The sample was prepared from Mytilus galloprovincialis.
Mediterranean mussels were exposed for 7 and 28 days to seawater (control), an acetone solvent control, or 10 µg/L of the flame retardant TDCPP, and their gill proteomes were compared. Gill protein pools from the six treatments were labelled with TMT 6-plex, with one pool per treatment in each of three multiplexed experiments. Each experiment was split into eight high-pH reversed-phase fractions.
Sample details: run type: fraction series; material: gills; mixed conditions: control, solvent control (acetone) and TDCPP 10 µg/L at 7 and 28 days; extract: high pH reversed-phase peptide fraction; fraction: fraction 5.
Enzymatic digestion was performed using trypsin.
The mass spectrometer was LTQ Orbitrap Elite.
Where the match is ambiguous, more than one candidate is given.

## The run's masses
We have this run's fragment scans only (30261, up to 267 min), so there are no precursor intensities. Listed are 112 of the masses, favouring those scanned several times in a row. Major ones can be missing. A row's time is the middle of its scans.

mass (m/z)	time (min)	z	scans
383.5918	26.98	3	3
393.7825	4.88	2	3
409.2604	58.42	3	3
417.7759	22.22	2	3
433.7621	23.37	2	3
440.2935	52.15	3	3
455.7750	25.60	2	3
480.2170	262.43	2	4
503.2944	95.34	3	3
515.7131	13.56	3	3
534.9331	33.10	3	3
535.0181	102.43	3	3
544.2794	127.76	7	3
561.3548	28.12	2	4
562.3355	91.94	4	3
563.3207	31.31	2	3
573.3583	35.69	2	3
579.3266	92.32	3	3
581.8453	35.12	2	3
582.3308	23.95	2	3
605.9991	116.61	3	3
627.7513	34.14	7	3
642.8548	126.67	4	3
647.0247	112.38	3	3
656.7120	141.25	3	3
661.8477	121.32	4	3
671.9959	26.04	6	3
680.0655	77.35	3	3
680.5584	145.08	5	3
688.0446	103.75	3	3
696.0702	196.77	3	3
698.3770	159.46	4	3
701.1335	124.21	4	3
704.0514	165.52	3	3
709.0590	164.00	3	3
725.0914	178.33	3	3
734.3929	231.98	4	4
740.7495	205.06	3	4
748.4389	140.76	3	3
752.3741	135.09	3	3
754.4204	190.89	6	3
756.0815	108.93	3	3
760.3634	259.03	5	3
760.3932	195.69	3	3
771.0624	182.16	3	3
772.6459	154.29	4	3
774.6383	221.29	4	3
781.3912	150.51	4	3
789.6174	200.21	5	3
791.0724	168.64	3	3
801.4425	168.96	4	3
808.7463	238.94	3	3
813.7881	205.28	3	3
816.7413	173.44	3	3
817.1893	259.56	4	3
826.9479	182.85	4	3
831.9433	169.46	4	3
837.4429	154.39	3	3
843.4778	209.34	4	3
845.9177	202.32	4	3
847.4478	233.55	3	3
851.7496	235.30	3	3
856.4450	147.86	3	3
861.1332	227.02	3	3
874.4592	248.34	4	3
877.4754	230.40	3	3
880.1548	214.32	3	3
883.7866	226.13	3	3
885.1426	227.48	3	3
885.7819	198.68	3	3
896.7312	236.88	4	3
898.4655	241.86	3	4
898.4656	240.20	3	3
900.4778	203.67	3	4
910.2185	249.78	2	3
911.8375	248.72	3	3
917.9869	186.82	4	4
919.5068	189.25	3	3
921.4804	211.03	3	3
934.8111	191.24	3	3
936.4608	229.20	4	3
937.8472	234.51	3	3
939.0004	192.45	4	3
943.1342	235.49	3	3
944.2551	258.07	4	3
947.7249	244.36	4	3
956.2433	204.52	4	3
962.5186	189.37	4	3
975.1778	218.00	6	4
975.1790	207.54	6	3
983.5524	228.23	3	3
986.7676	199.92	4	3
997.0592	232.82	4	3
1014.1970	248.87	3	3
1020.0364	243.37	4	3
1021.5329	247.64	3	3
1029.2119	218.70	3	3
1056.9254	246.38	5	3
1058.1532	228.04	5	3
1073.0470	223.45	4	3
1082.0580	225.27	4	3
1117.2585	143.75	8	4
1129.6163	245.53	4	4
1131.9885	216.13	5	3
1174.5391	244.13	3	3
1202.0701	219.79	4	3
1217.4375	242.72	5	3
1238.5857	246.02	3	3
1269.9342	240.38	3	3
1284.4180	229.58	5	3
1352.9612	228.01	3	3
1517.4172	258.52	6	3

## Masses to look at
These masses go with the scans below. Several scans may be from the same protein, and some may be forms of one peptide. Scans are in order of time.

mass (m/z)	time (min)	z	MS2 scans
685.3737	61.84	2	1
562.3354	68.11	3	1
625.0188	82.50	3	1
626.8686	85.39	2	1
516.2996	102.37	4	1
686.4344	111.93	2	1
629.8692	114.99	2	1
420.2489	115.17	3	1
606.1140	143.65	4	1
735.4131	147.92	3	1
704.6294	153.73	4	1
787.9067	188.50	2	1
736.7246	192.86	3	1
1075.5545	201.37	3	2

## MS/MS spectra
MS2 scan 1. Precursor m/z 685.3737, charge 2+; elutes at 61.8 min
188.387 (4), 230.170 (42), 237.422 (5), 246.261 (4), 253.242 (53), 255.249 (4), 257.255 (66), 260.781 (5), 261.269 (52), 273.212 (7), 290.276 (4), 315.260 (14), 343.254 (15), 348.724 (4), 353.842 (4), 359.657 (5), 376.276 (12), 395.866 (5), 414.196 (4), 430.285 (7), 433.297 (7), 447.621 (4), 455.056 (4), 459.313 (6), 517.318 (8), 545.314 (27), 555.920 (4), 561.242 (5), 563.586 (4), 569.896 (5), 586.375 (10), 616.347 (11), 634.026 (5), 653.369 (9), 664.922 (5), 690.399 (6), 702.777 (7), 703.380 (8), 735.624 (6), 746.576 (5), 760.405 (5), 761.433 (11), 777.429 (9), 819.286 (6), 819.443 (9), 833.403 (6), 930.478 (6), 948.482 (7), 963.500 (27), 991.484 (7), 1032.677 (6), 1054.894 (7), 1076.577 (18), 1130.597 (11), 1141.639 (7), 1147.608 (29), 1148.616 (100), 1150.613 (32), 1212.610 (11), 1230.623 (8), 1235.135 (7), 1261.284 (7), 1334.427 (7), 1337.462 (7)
Hits:
1) (tmt)-LSDASGSM(ox)K(tmt): 90%
Source protein: Actin-modulator (MGAL_10B002664, A0A8B6D0L8)
Peak assignments: intact tag (230.170); a1 (315.260); b1 (343.254); y1 (376.276); b2 (430.285); y2-CH4SO (459.313); a3 (517.318); b3 (545.314); b4 (616.347); y5-CH4SO (690.399); b5 (703.380); b6 (760.405); y6-CH4SO (761.433); b8-CH4SO (930.478); y8-CH4SO (963.500)

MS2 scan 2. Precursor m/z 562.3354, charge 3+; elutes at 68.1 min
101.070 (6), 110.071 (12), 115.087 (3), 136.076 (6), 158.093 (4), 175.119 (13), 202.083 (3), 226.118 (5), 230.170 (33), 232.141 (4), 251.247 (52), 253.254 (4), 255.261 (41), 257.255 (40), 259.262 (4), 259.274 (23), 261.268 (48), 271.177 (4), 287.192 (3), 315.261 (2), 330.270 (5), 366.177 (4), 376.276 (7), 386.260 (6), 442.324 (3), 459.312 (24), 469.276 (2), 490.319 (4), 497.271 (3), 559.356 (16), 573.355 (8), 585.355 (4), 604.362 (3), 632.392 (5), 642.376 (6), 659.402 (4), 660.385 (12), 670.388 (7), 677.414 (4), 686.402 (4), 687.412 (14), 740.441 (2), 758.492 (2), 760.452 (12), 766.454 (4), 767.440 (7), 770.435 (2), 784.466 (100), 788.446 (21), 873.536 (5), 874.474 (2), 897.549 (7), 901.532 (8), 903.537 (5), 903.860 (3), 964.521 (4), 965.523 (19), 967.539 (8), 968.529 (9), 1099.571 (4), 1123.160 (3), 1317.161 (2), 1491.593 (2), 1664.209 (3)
Hits:
1) TK(tmt)NSQIPQGTLIR: 99%
Source protein: EF-hand domain-containing family member C2 (MGAL_10B086786, A0A8B6FB46)
Peak assignments: Imm-Q (101.070); y1-NH3 (158.093); y1 (175.119); intact tag (230.170); y2-NH3 (271.177); b2 (459.312); internal PQGTL (497.271); y5 (559.356); b3 (573.355); a4 (632.392); b4-H2O (642.376); b4 (660.385); y6-NH3 (670.388); y6 (687.412); a5 (760.452); y7-H2O (766.454); y7-NH3 (767.440); b5-H2O (770.435); y7 (784.466); b5 (788.446); a6 (873.536); y8 (897.549); b6 (901.532)

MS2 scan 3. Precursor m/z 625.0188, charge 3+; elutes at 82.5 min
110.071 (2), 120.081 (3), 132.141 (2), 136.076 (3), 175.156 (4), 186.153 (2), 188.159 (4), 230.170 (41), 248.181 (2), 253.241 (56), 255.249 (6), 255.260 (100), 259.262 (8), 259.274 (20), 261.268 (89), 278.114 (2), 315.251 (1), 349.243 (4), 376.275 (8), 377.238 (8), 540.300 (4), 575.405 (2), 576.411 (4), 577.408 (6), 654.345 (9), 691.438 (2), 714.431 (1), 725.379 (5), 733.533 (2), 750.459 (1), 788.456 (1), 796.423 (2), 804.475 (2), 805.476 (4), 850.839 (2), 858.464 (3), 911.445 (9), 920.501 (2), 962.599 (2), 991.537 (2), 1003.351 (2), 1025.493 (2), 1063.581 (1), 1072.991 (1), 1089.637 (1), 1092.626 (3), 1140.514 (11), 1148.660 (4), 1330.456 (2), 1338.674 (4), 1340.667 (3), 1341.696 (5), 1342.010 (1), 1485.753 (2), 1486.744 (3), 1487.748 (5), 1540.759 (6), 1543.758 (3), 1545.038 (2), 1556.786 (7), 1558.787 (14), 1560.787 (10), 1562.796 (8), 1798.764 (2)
Hits:
1) (tmt)-FYNAADNDK(tmt)K(tmt): 90%
Source protein: Endoplasmic reticulum resident protein 29 (MGAL_10B002933, A0A8B6FHR2)
Peak assignments: Imm-F (120.081); Imm-Y (136.076); intact tag (230.170); a1 (349.243); y1 (376.275); b1 (377.238); b2 (540.300); b3 (654.345); b4 (725.379); y2 (733.533); b5 (796.423); b6 (911.445); y4 (962.599); b7 (1025.493); b8 (1140.514); y6 (1148.660)

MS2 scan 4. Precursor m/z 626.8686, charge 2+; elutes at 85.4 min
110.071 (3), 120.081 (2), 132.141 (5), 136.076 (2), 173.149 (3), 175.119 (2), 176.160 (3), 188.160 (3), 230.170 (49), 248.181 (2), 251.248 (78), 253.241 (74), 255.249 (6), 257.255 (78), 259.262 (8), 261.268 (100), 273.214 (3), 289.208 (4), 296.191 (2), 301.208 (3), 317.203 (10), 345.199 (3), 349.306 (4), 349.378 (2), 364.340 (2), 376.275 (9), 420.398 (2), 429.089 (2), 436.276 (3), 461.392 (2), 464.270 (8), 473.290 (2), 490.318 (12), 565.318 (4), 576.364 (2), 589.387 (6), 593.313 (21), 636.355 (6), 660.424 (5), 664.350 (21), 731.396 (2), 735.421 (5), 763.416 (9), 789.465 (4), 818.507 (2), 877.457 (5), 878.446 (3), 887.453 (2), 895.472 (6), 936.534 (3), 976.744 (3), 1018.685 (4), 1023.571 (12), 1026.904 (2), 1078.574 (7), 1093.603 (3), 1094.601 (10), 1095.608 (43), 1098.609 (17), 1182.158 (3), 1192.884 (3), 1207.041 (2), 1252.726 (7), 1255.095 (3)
Hits:
1) (tmt)-SFEAVNK(tmt): 99%
Source protein: DnaJ homolog subfamily C member 8 (MGAL_10B017801, A0A8B6E415)
Peak assignments: Imm-F (120.081); intact tag (230.170); a1 (289.208); b1 (317.203); y1 (376.275); a2 (436.276); b2 (464.270); y2-NH3 (473.290); y2 (490.318); a3 (565.318); y3 (589.387); b3 (593.313); a4 (636.355); y4 (660.424); b4 (664.350); a5 (735.421); b5 (763.416); y5 (789.465); b6 (877.457); y6 (936.534); parent (1252.726)

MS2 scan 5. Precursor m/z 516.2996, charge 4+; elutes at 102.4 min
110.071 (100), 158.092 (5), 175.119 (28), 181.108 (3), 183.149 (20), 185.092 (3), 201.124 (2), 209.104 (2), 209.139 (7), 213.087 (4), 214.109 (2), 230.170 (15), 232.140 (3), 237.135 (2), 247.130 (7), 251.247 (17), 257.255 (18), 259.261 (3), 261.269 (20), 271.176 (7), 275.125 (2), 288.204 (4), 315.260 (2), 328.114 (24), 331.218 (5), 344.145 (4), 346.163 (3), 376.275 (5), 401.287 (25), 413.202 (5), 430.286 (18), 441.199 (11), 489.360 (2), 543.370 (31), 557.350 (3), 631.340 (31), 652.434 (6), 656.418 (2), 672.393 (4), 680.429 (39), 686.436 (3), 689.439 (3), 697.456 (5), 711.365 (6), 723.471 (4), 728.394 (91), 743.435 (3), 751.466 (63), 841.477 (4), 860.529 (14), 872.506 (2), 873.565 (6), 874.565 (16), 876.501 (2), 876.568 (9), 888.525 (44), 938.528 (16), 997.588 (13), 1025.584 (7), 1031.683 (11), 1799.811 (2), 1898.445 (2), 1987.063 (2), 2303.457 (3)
Hits:
1) (tmt)-TVLHAHHVPLPDDLLR: 99%
Source protein: EF-hand domain-containing family member C2 (MGAL_10B086786, A0A8B6FB46)
Peak assignments: Imm-H (110.071); y1-NH3 (158.092); y1 (175.119); internal HA-CO (181.108); internal PD-CO (185.092); internal HA (209.104); internal HV-CO (209.139); internal PD (213.087); intact tag (230.170); internal HV (237.135); internal HH-CO (247.130); y2-NH3 (271.176); internal HH (275.125); y2 (288.204); internal PDD (328.114); b1 (331.218); internal DDL (344.145); internal HAH (346.163); y3 (401.287); b2 (430.286); internal LPDD (441.199); b3 (543.370); y5 (631.340); a4 (652.434); b4 (680.429); y6-NH3 (711.365); a5 (723.471); y6 (728.394); b5 (751.466); y7 (841.477); a6 (860.529); b6 (888.525); y8 (938.528); a7 (997.588); b7 (1025.584)

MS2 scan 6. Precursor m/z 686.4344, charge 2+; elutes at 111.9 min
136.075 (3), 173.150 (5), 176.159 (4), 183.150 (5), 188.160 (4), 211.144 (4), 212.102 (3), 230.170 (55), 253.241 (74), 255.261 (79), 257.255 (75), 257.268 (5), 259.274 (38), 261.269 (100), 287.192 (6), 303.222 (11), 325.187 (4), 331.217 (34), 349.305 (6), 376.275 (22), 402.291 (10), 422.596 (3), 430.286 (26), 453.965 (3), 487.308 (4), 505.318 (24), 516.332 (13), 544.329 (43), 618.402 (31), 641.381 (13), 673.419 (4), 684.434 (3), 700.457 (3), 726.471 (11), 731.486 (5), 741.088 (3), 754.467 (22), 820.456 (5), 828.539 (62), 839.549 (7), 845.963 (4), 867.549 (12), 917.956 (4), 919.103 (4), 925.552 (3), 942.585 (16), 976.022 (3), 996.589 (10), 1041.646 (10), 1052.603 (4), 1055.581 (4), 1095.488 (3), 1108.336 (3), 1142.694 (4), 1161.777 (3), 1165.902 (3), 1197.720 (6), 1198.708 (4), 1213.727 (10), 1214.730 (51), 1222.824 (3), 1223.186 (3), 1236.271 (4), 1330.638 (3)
Hits:
1) (tmt)-TVNPLIEK(tmt): 99%
Source protein: 60S ribosomal protein L7a (MGAL_10B087486, A0A8B6FKT0)
Peak assignments: intact tag (230.170); a1 (303.222); internal NPL (325.187); b1 (331.217); y1 (376.275); a2 (402.291); b2 (430.286); y2-H2O (487.308); y2 (505.318); a3 (516.332); b3 (544.329); y3 (618.402); b4 (641.381); a5 (726.471); y4 (731.486); b5 (754.467); y5 (828.539); a6 (839.549); b6 (867.549); y6-NH3 (925.552); y6 (942.585); b7 (996.589); y7 (1041.646)

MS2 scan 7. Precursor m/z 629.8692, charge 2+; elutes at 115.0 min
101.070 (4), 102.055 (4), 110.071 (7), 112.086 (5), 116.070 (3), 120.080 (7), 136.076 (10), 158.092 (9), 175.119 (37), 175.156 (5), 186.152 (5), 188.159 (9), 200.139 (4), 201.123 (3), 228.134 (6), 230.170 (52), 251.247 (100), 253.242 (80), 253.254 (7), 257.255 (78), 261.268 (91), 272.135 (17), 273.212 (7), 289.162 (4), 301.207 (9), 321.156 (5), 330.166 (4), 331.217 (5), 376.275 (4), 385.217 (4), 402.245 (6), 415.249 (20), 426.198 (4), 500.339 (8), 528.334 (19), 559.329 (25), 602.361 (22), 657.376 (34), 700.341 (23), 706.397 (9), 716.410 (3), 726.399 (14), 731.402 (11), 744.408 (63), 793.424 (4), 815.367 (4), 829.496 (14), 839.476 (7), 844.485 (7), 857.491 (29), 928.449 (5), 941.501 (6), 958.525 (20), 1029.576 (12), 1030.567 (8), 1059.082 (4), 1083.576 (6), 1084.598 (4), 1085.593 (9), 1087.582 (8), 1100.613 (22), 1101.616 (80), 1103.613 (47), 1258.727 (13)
Hits:
1) (tmt)-ANIESIINR: 99%
Source protein: EF-hand domain-containing family member C2 (MGAL_10B086786, A0A8B6FB46)
Peak assignments: Imm-E (102.055); Imm-R-NH3 (112.086); y1-NH3 (158.092); y1 (175.119); intact tag (230.170); y2-NH3 (272.135); a1 (273.212); y2 (289.162); b1 (301.207); internal IES (330.166); y3-NH3 (385.217); y3 (402.245); b2 (415.249); a3 (500.339); b3 (528.334); y5 (602.361); b4 (657.376); a5 (716.410); b5-H2O (726.399); y6 (731.402); b5 (744.408); a6 (829.496); b6-H2O (839.476); y7 (844.485); b6 (857.491); y8-NH3 (941.501); y8 (958.525); parent (1258.727)
Looks chimeric with: (tmt)-TIDFSQYR (2+, m/z 629.84): b3 (559.329); y5 (700.341); b4 (706.397); b5 (793.424); y6 (815.367); y7 (928.449)

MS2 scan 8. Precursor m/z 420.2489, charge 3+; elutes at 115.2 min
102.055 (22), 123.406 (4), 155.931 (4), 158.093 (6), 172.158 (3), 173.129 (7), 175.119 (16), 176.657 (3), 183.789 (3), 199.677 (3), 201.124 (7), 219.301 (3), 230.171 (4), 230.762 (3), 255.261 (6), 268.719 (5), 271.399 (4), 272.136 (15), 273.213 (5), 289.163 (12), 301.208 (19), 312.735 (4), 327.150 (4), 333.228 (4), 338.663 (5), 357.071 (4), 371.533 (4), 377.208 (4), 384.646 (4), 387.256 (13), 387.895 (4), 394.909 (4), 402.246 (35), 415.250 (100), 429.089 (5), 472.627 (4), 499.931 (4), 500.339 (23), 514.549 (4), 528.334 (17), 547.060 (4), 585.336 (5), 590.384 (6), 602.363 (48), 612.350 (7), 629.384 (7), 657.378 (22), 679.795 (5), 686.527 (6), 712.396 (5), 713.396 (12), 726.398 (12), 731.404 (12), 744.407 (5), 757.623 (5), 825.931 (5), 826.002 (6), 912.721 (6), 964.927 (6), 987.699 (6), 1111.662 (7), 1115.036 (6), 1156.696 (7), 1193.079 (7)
Same neutral mass as scan 7, in a different charge state and at about the same time. Recurring here: scan 7's b3, b4, b5, y1, y2, y3, y5 and y6.
Hits:
1) (tmt)-ANIESIINR: 99%
Source protein: EF-hand domain-containing family member C2 (MGAL_10B086786, A0A8B6FB46)
Peak assignments: Imm-E (102.055); y1-NH3 (158.093); internal SI-CO (173.129); y1 (175.119); internal SI (201.124); intact tag (230.171); y2-NH3 (272.136); a1 (273.213); y2 (289.163); b1 (301.208); a2 (387.256); y3 (402.246); b2 (415.250); a3 (500.339); b3 (528.334); y5-NH3 (585.336); y5 (602.363); a4 (629.384); b4 (657.378); y6-H2O (713.396); b5-H2O (726.398); y6 (731.404); b5 (744.407)

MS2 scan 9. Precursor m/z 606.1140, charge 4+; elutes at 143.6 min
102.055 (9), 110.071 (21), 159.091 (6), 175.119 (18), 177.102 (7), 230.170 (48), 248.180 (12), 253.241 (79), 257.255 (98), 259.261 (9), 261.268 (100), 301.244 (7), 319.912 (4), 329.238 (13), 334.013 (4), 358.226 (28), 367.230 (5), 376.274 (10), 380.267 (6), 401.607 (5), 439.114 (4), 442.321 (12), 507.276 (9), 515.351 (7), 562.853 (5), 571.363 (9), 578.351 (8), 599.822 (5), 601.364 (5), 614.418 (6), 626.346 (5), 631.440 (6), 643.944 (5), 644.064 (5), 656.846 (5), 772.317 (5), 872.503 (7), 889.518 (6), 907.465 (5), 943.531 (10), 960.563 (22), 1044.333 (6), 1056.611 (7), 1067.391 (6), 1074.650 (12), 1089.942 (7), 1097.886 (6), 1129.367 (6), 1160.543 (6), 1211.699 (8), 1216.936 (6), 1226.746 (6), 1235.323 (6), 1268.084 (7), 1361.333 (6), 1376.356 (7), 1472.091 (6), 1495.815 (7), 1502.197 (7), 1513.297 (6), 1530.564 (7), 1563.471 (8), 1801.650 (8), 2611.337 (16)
Hits:
1) (tmt)-VLEK(tmt)GESFIAEEVK(tmt)R: 98%
Source protein: Endoplasmic reticulum resident protein 29 (MGAL_10B002933, A0A8B6FHR2)
Peak assignments: Imm-E (102.055); y1 (175.119); intact tag (230.170); a1 (301.244); b1 (329.238); b2 (442.321); y2-NH3 (515.351); b3 (571.363); b7^2 (601.364); y3-NH3 (614.418); y3 (631.440); y5-NH3 (872.503); y5 (889.518); y6-NH3 (943.531); y6 (960.563); y7-NH3 (1056.611)

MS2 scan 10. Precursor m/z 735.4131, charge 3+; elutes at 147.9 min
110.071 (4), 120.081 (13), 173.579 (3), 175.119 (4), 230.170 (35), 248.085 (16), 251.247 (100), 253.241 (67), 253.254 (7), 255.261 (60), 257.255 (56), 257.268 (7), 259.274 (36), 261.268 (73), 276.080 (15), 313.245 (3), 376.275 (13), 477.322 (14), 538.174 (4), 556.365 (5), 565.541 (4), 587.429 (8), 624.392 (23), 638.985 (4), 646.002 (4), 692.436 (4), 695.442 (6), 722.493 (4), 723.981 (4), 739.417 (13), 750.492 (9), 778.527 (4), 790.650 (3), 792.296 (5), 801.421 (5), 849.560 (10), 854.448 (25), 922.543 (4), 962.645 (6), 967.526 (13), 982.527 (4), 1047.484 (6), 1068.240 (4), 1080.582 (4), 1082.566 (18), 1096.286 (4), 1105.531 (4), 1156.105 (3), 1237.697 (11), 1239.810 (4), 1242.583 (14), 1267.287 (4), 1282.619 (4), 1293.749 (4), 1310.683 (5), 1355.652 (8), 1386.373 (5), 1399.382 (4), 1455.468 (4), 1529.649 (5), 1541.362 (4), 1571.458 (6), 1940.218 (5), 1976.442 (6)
Hits:
1) (tmt)-K(tmt)YVIC(cam)DLDDFTK(tmt): 99%
Source protein: EF-hand domain-containing family member C2 (MGAL_10B086786, A0A8B6FB46)
Peak assignments: Imm-F (120.081); intact tag (230.170); y1 (376.275); y2 (477.322); b1 (587.429); y3 (624.392); a2 (722.493); y4 (739.417); b2 (750.492); b3 (849.560); y5 (854.448); b4 (962.645); y6 (967.526); y7 (1082.566); b6 (1237.697); y8 (1242.583); y9 (1355.652)

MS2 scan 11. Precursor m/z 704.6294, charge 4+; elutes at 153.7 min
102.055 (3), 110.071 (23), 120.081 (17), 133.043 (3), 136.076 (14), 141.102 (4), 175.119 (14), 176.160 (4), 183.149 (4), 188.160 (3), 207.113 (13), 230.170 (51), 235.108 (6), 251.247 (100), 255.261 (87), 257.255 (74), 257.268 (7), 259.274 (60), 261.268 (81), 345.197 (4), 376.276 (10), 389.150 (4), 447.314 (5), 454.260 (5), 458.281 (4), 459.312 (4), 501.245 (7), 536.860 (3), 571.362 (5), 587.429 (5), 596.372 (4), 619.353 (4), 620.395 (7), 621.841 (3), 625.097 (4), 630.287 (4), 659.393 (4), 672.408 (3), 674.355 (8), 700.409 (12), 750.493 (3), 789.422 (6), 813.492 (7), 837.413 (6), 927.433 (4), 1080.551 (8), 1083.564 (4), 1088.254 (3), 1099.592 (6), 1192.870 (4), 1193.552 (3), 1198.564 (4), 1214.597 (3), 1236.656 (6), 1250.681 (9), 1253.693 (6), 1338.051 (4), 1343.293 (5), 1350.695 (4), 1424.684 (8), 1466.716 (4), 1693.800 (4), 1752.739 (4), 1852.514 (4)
Against scan 10, this peptide measures about 611.27 Da heavier. Recurring here: that scan's b1 and b2. Moved by the same mass: scan 10's y4 to 1350.695 (y8 here).
Hits:
1) (tmt)-K(tmt)YVIC(cam)DLDDFTK(tmt)EYYR: 90%
Source protein: EF-hand domain-containing family member C2 (MGAL_10B086786, A0A8B6FB46)
Peak assignments: Imm-E (102.055); Imm-F (120.081); Imm-C(cam) (133.043); Imm-Y (136.076); y1 (175.119); intact tag (230.170); y3 (501.245); b1 (587.429); b6^2 (619.353); y4 (630.287); b2 (750.493); y12^2 (927.433); y8 (1350.695)

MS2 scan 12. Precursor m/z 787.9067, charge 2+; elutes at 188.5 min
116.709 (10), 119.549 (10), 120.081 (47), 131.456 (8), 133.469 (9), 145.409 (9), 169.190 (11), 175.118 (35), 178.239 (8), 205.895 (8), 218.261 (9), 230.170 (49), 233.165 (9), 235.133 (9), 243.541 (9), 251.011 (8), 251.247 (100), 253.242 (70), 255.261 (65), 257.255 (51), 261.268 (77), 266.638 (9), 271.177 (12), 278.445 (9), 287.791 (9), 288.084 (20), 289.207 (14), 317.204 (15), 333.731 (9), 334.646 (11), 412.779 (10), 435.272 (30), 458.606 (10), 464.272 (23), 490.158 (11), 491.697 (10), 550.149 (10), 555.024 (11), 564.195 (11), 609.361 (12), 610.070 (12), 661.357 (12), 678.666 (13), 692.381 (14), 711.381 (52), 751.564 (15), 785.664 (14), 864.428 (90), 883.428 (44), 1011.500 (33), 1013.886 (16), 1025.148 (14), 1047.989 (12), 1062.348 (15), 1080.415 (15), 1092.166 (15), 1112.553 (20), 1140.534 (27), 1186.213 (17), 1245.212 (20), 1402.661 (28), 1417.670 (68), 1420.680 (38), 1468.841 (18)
Hits:
1) (tmt)-SFIDGDFEFLR: 99%
Source protein: non-specific serine/threonine protein kinase (MGAL_10B033857, A0A8B6EM96)
Peak assignments: Imm-F (120.081); y1 (175.118); intact tag (230.170); y2-NH3 (271.177); internal DGD (288.084); a1 (289.207); b1 (317.204); y3 (435.272); b2 (464.272); b4 (692.381); y5 (711.381); b6 (864.428); y7 (883.428); b7 (1011.500); b8 (1140.534)

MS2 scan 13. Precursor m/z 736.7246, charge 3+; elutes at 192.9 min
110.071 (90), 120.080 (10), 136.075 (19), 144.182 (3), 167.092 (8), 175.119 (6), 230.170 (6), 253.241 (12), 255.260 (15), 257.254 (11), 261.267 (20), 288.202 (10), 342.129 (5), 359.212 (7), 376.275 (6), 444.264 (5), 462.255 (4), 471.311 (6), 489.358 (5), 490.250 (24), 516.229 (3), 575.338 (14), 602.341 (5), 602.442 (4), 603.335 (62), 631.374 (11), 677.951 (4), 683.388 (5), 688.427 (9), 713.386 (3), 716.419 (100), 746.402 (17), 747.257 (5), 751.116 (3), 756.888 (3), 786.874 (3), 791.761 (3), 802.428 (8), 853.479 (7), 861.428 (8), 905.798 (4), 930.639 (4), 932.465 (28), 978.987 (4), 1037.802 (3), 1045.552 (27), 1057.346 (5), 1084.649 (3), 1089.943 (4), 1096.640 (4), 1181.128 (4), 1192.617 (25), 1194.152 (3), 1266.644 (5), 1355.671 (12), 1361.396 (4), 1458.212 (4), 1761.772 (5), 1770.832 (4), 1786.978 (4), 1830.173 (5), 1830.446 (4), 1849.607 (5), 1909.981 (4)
Hits:
1) (tmt)-EMILHYFLADDTIEIR: 99%
Source protein: EF-hand domain-containing family member C2 (MGAL_10B086786, A0A8B6FB46)
Peak assignments: Imm-H (110.071); Imm-F (120.080); Imm-Y (136.075); y1 (175.119); intact tag (230.170); y2 (288.202); b1 (359.212); a2 (462.255); b2 (490.250); a3 (575.338); b3 (603.335); y5 (631.374); a4 (688.427); b4 (716.419); y6 (746.402); b5 (853.479); y7 (861.428); y8 (932.465); y9 (1045.552); y10 (1192.617); y11 (1355.671)

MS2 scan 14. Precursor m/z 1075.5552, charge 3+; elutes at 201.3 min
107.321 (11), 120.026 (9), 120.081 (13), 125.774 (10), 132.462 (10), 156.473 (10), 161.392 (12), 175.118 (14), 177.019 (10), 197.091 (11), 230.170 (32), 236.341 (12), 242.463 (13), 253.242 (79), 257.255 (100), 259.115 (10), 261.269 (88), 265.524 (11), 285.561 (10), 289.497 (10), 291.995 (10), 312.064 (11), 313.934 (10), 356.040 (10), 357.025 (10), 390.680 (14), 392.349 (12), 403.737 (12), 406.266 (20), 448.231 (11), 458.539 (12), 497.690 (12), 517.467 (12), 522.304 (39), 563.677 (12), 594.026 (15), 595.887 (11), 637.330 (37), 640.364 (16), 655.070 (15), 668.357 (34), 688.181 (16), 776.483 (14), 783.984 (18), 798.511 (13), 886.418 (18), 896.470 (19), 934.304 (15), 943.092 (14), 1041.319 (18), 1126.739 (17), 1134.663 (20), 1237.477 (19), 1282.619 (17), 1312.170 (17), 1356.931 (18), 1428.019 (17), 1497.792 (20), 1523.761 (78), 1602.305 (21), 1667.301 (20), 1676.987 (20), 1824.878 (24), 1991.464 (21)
Hits:
1) (tmt)-GFAYVEFADK(tmt)DSVTTAQALDDSLFR: 90%
Source protein: Polyadenylate-binding protein 2 (MGAL_10B084648, A0A8B6GYV3)
Peak assignments: Imm-F (120.081); y1 (175.118); intact tag (230.170); a2 (406.266); y4 (522.304); y5 (637.330); a4 (640.364); b4 (668.357); b6 (896.470); y14 (1523.761)

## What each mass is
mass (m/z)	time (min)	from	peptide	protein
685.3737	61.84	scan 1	(tmt)-LSDASGSM(ox)K(tmt)	Actin-modulator (A0A8B6D0L8)
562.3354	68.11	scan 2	TK(tmt)NSQIPQGTLIR	EF-hand domain-containing family member C2 (A0A8B6FB46)
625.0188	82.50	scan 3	(tmt)-FYNAADNDK(tmt)K(tmt)	Endoplasmic reticulum resident protein 29 (A0A8B6FHR2)
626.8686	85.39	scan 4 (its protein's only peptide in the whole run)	(tmt)-SFEAVNK(tmt)	DnaJ homolog subfamily C member 8 (A0A8B6E415) (rests on one peptide)
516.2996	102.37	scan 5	(tmt)-TVLHAHHVPLPDDLLR	EF-hand domain-containing family member C2 (A0A8B6FB46)
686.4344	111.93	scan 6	(tmt)-TVNPLIEK(tmt)	60S ribosomal protein L7a (A0A8B6FKT0)
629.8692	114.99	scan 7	(tmt)-ANIESIINR	EF-hand domain-containing family member C2 (A0A8B6FB46)
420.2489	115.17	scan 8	(tmt)-ANIESIINR	EF-hand domain-containing family member C2 (A0A8B6FB46)
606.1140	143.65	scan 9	(tmt)-VLEK(tmt)GESFIAEEVK(tmt)R	Endoplasmic reticulum resident protein 29 (A0A8B6FHR2)
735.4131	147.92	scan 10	(tmt)-K(tmt)YVIC(cam)DLDDFTK(tmt)	EF-hand domain-containing family member C2 (A0A8B6FB46)
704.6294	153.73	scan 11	(tmt)-K(tmt)YVIC(cam)DLDDFTK(tmt)EYYR	EF-hand domain-containing family member C2 (A0A8B6FB46)
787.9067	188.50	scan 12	(tmt)-SFIDGDFEFLR	non-specific serine/threonine protein kinase (A0A8B6EM96)
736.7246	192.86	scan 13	(tmt)-EMILHYFLADDTIEIR	EF-hand domain-containing family member C2 (A0A8B6FB46)
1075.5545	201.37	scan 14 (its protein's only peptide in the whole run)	(tmt)-GFAYVEFADK(tmt)DSVTTAQALDDSLFR	Polyadenylate-binding protein 2 (A0A8B6GYV3) (rests on one peptide)

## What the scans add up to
- Scans 2, 5, 7, 8, 10, 11 and 13: 6 peptides of EF-hand domain-containing family member C2 (MGAL_10B086786, A0A8B6FB46). These scans cover residues 132-144, 260-275, 359-374, 552-560 and 670-685 of its 757 residues.
- Scans 3 and 9: 2 peptides of Endoplasmic reticulum resident protein 29 (MGAL_10B002933, A0A8B6FHR2). These scans cover residues 160-169 and 202-216 of its 257 residues.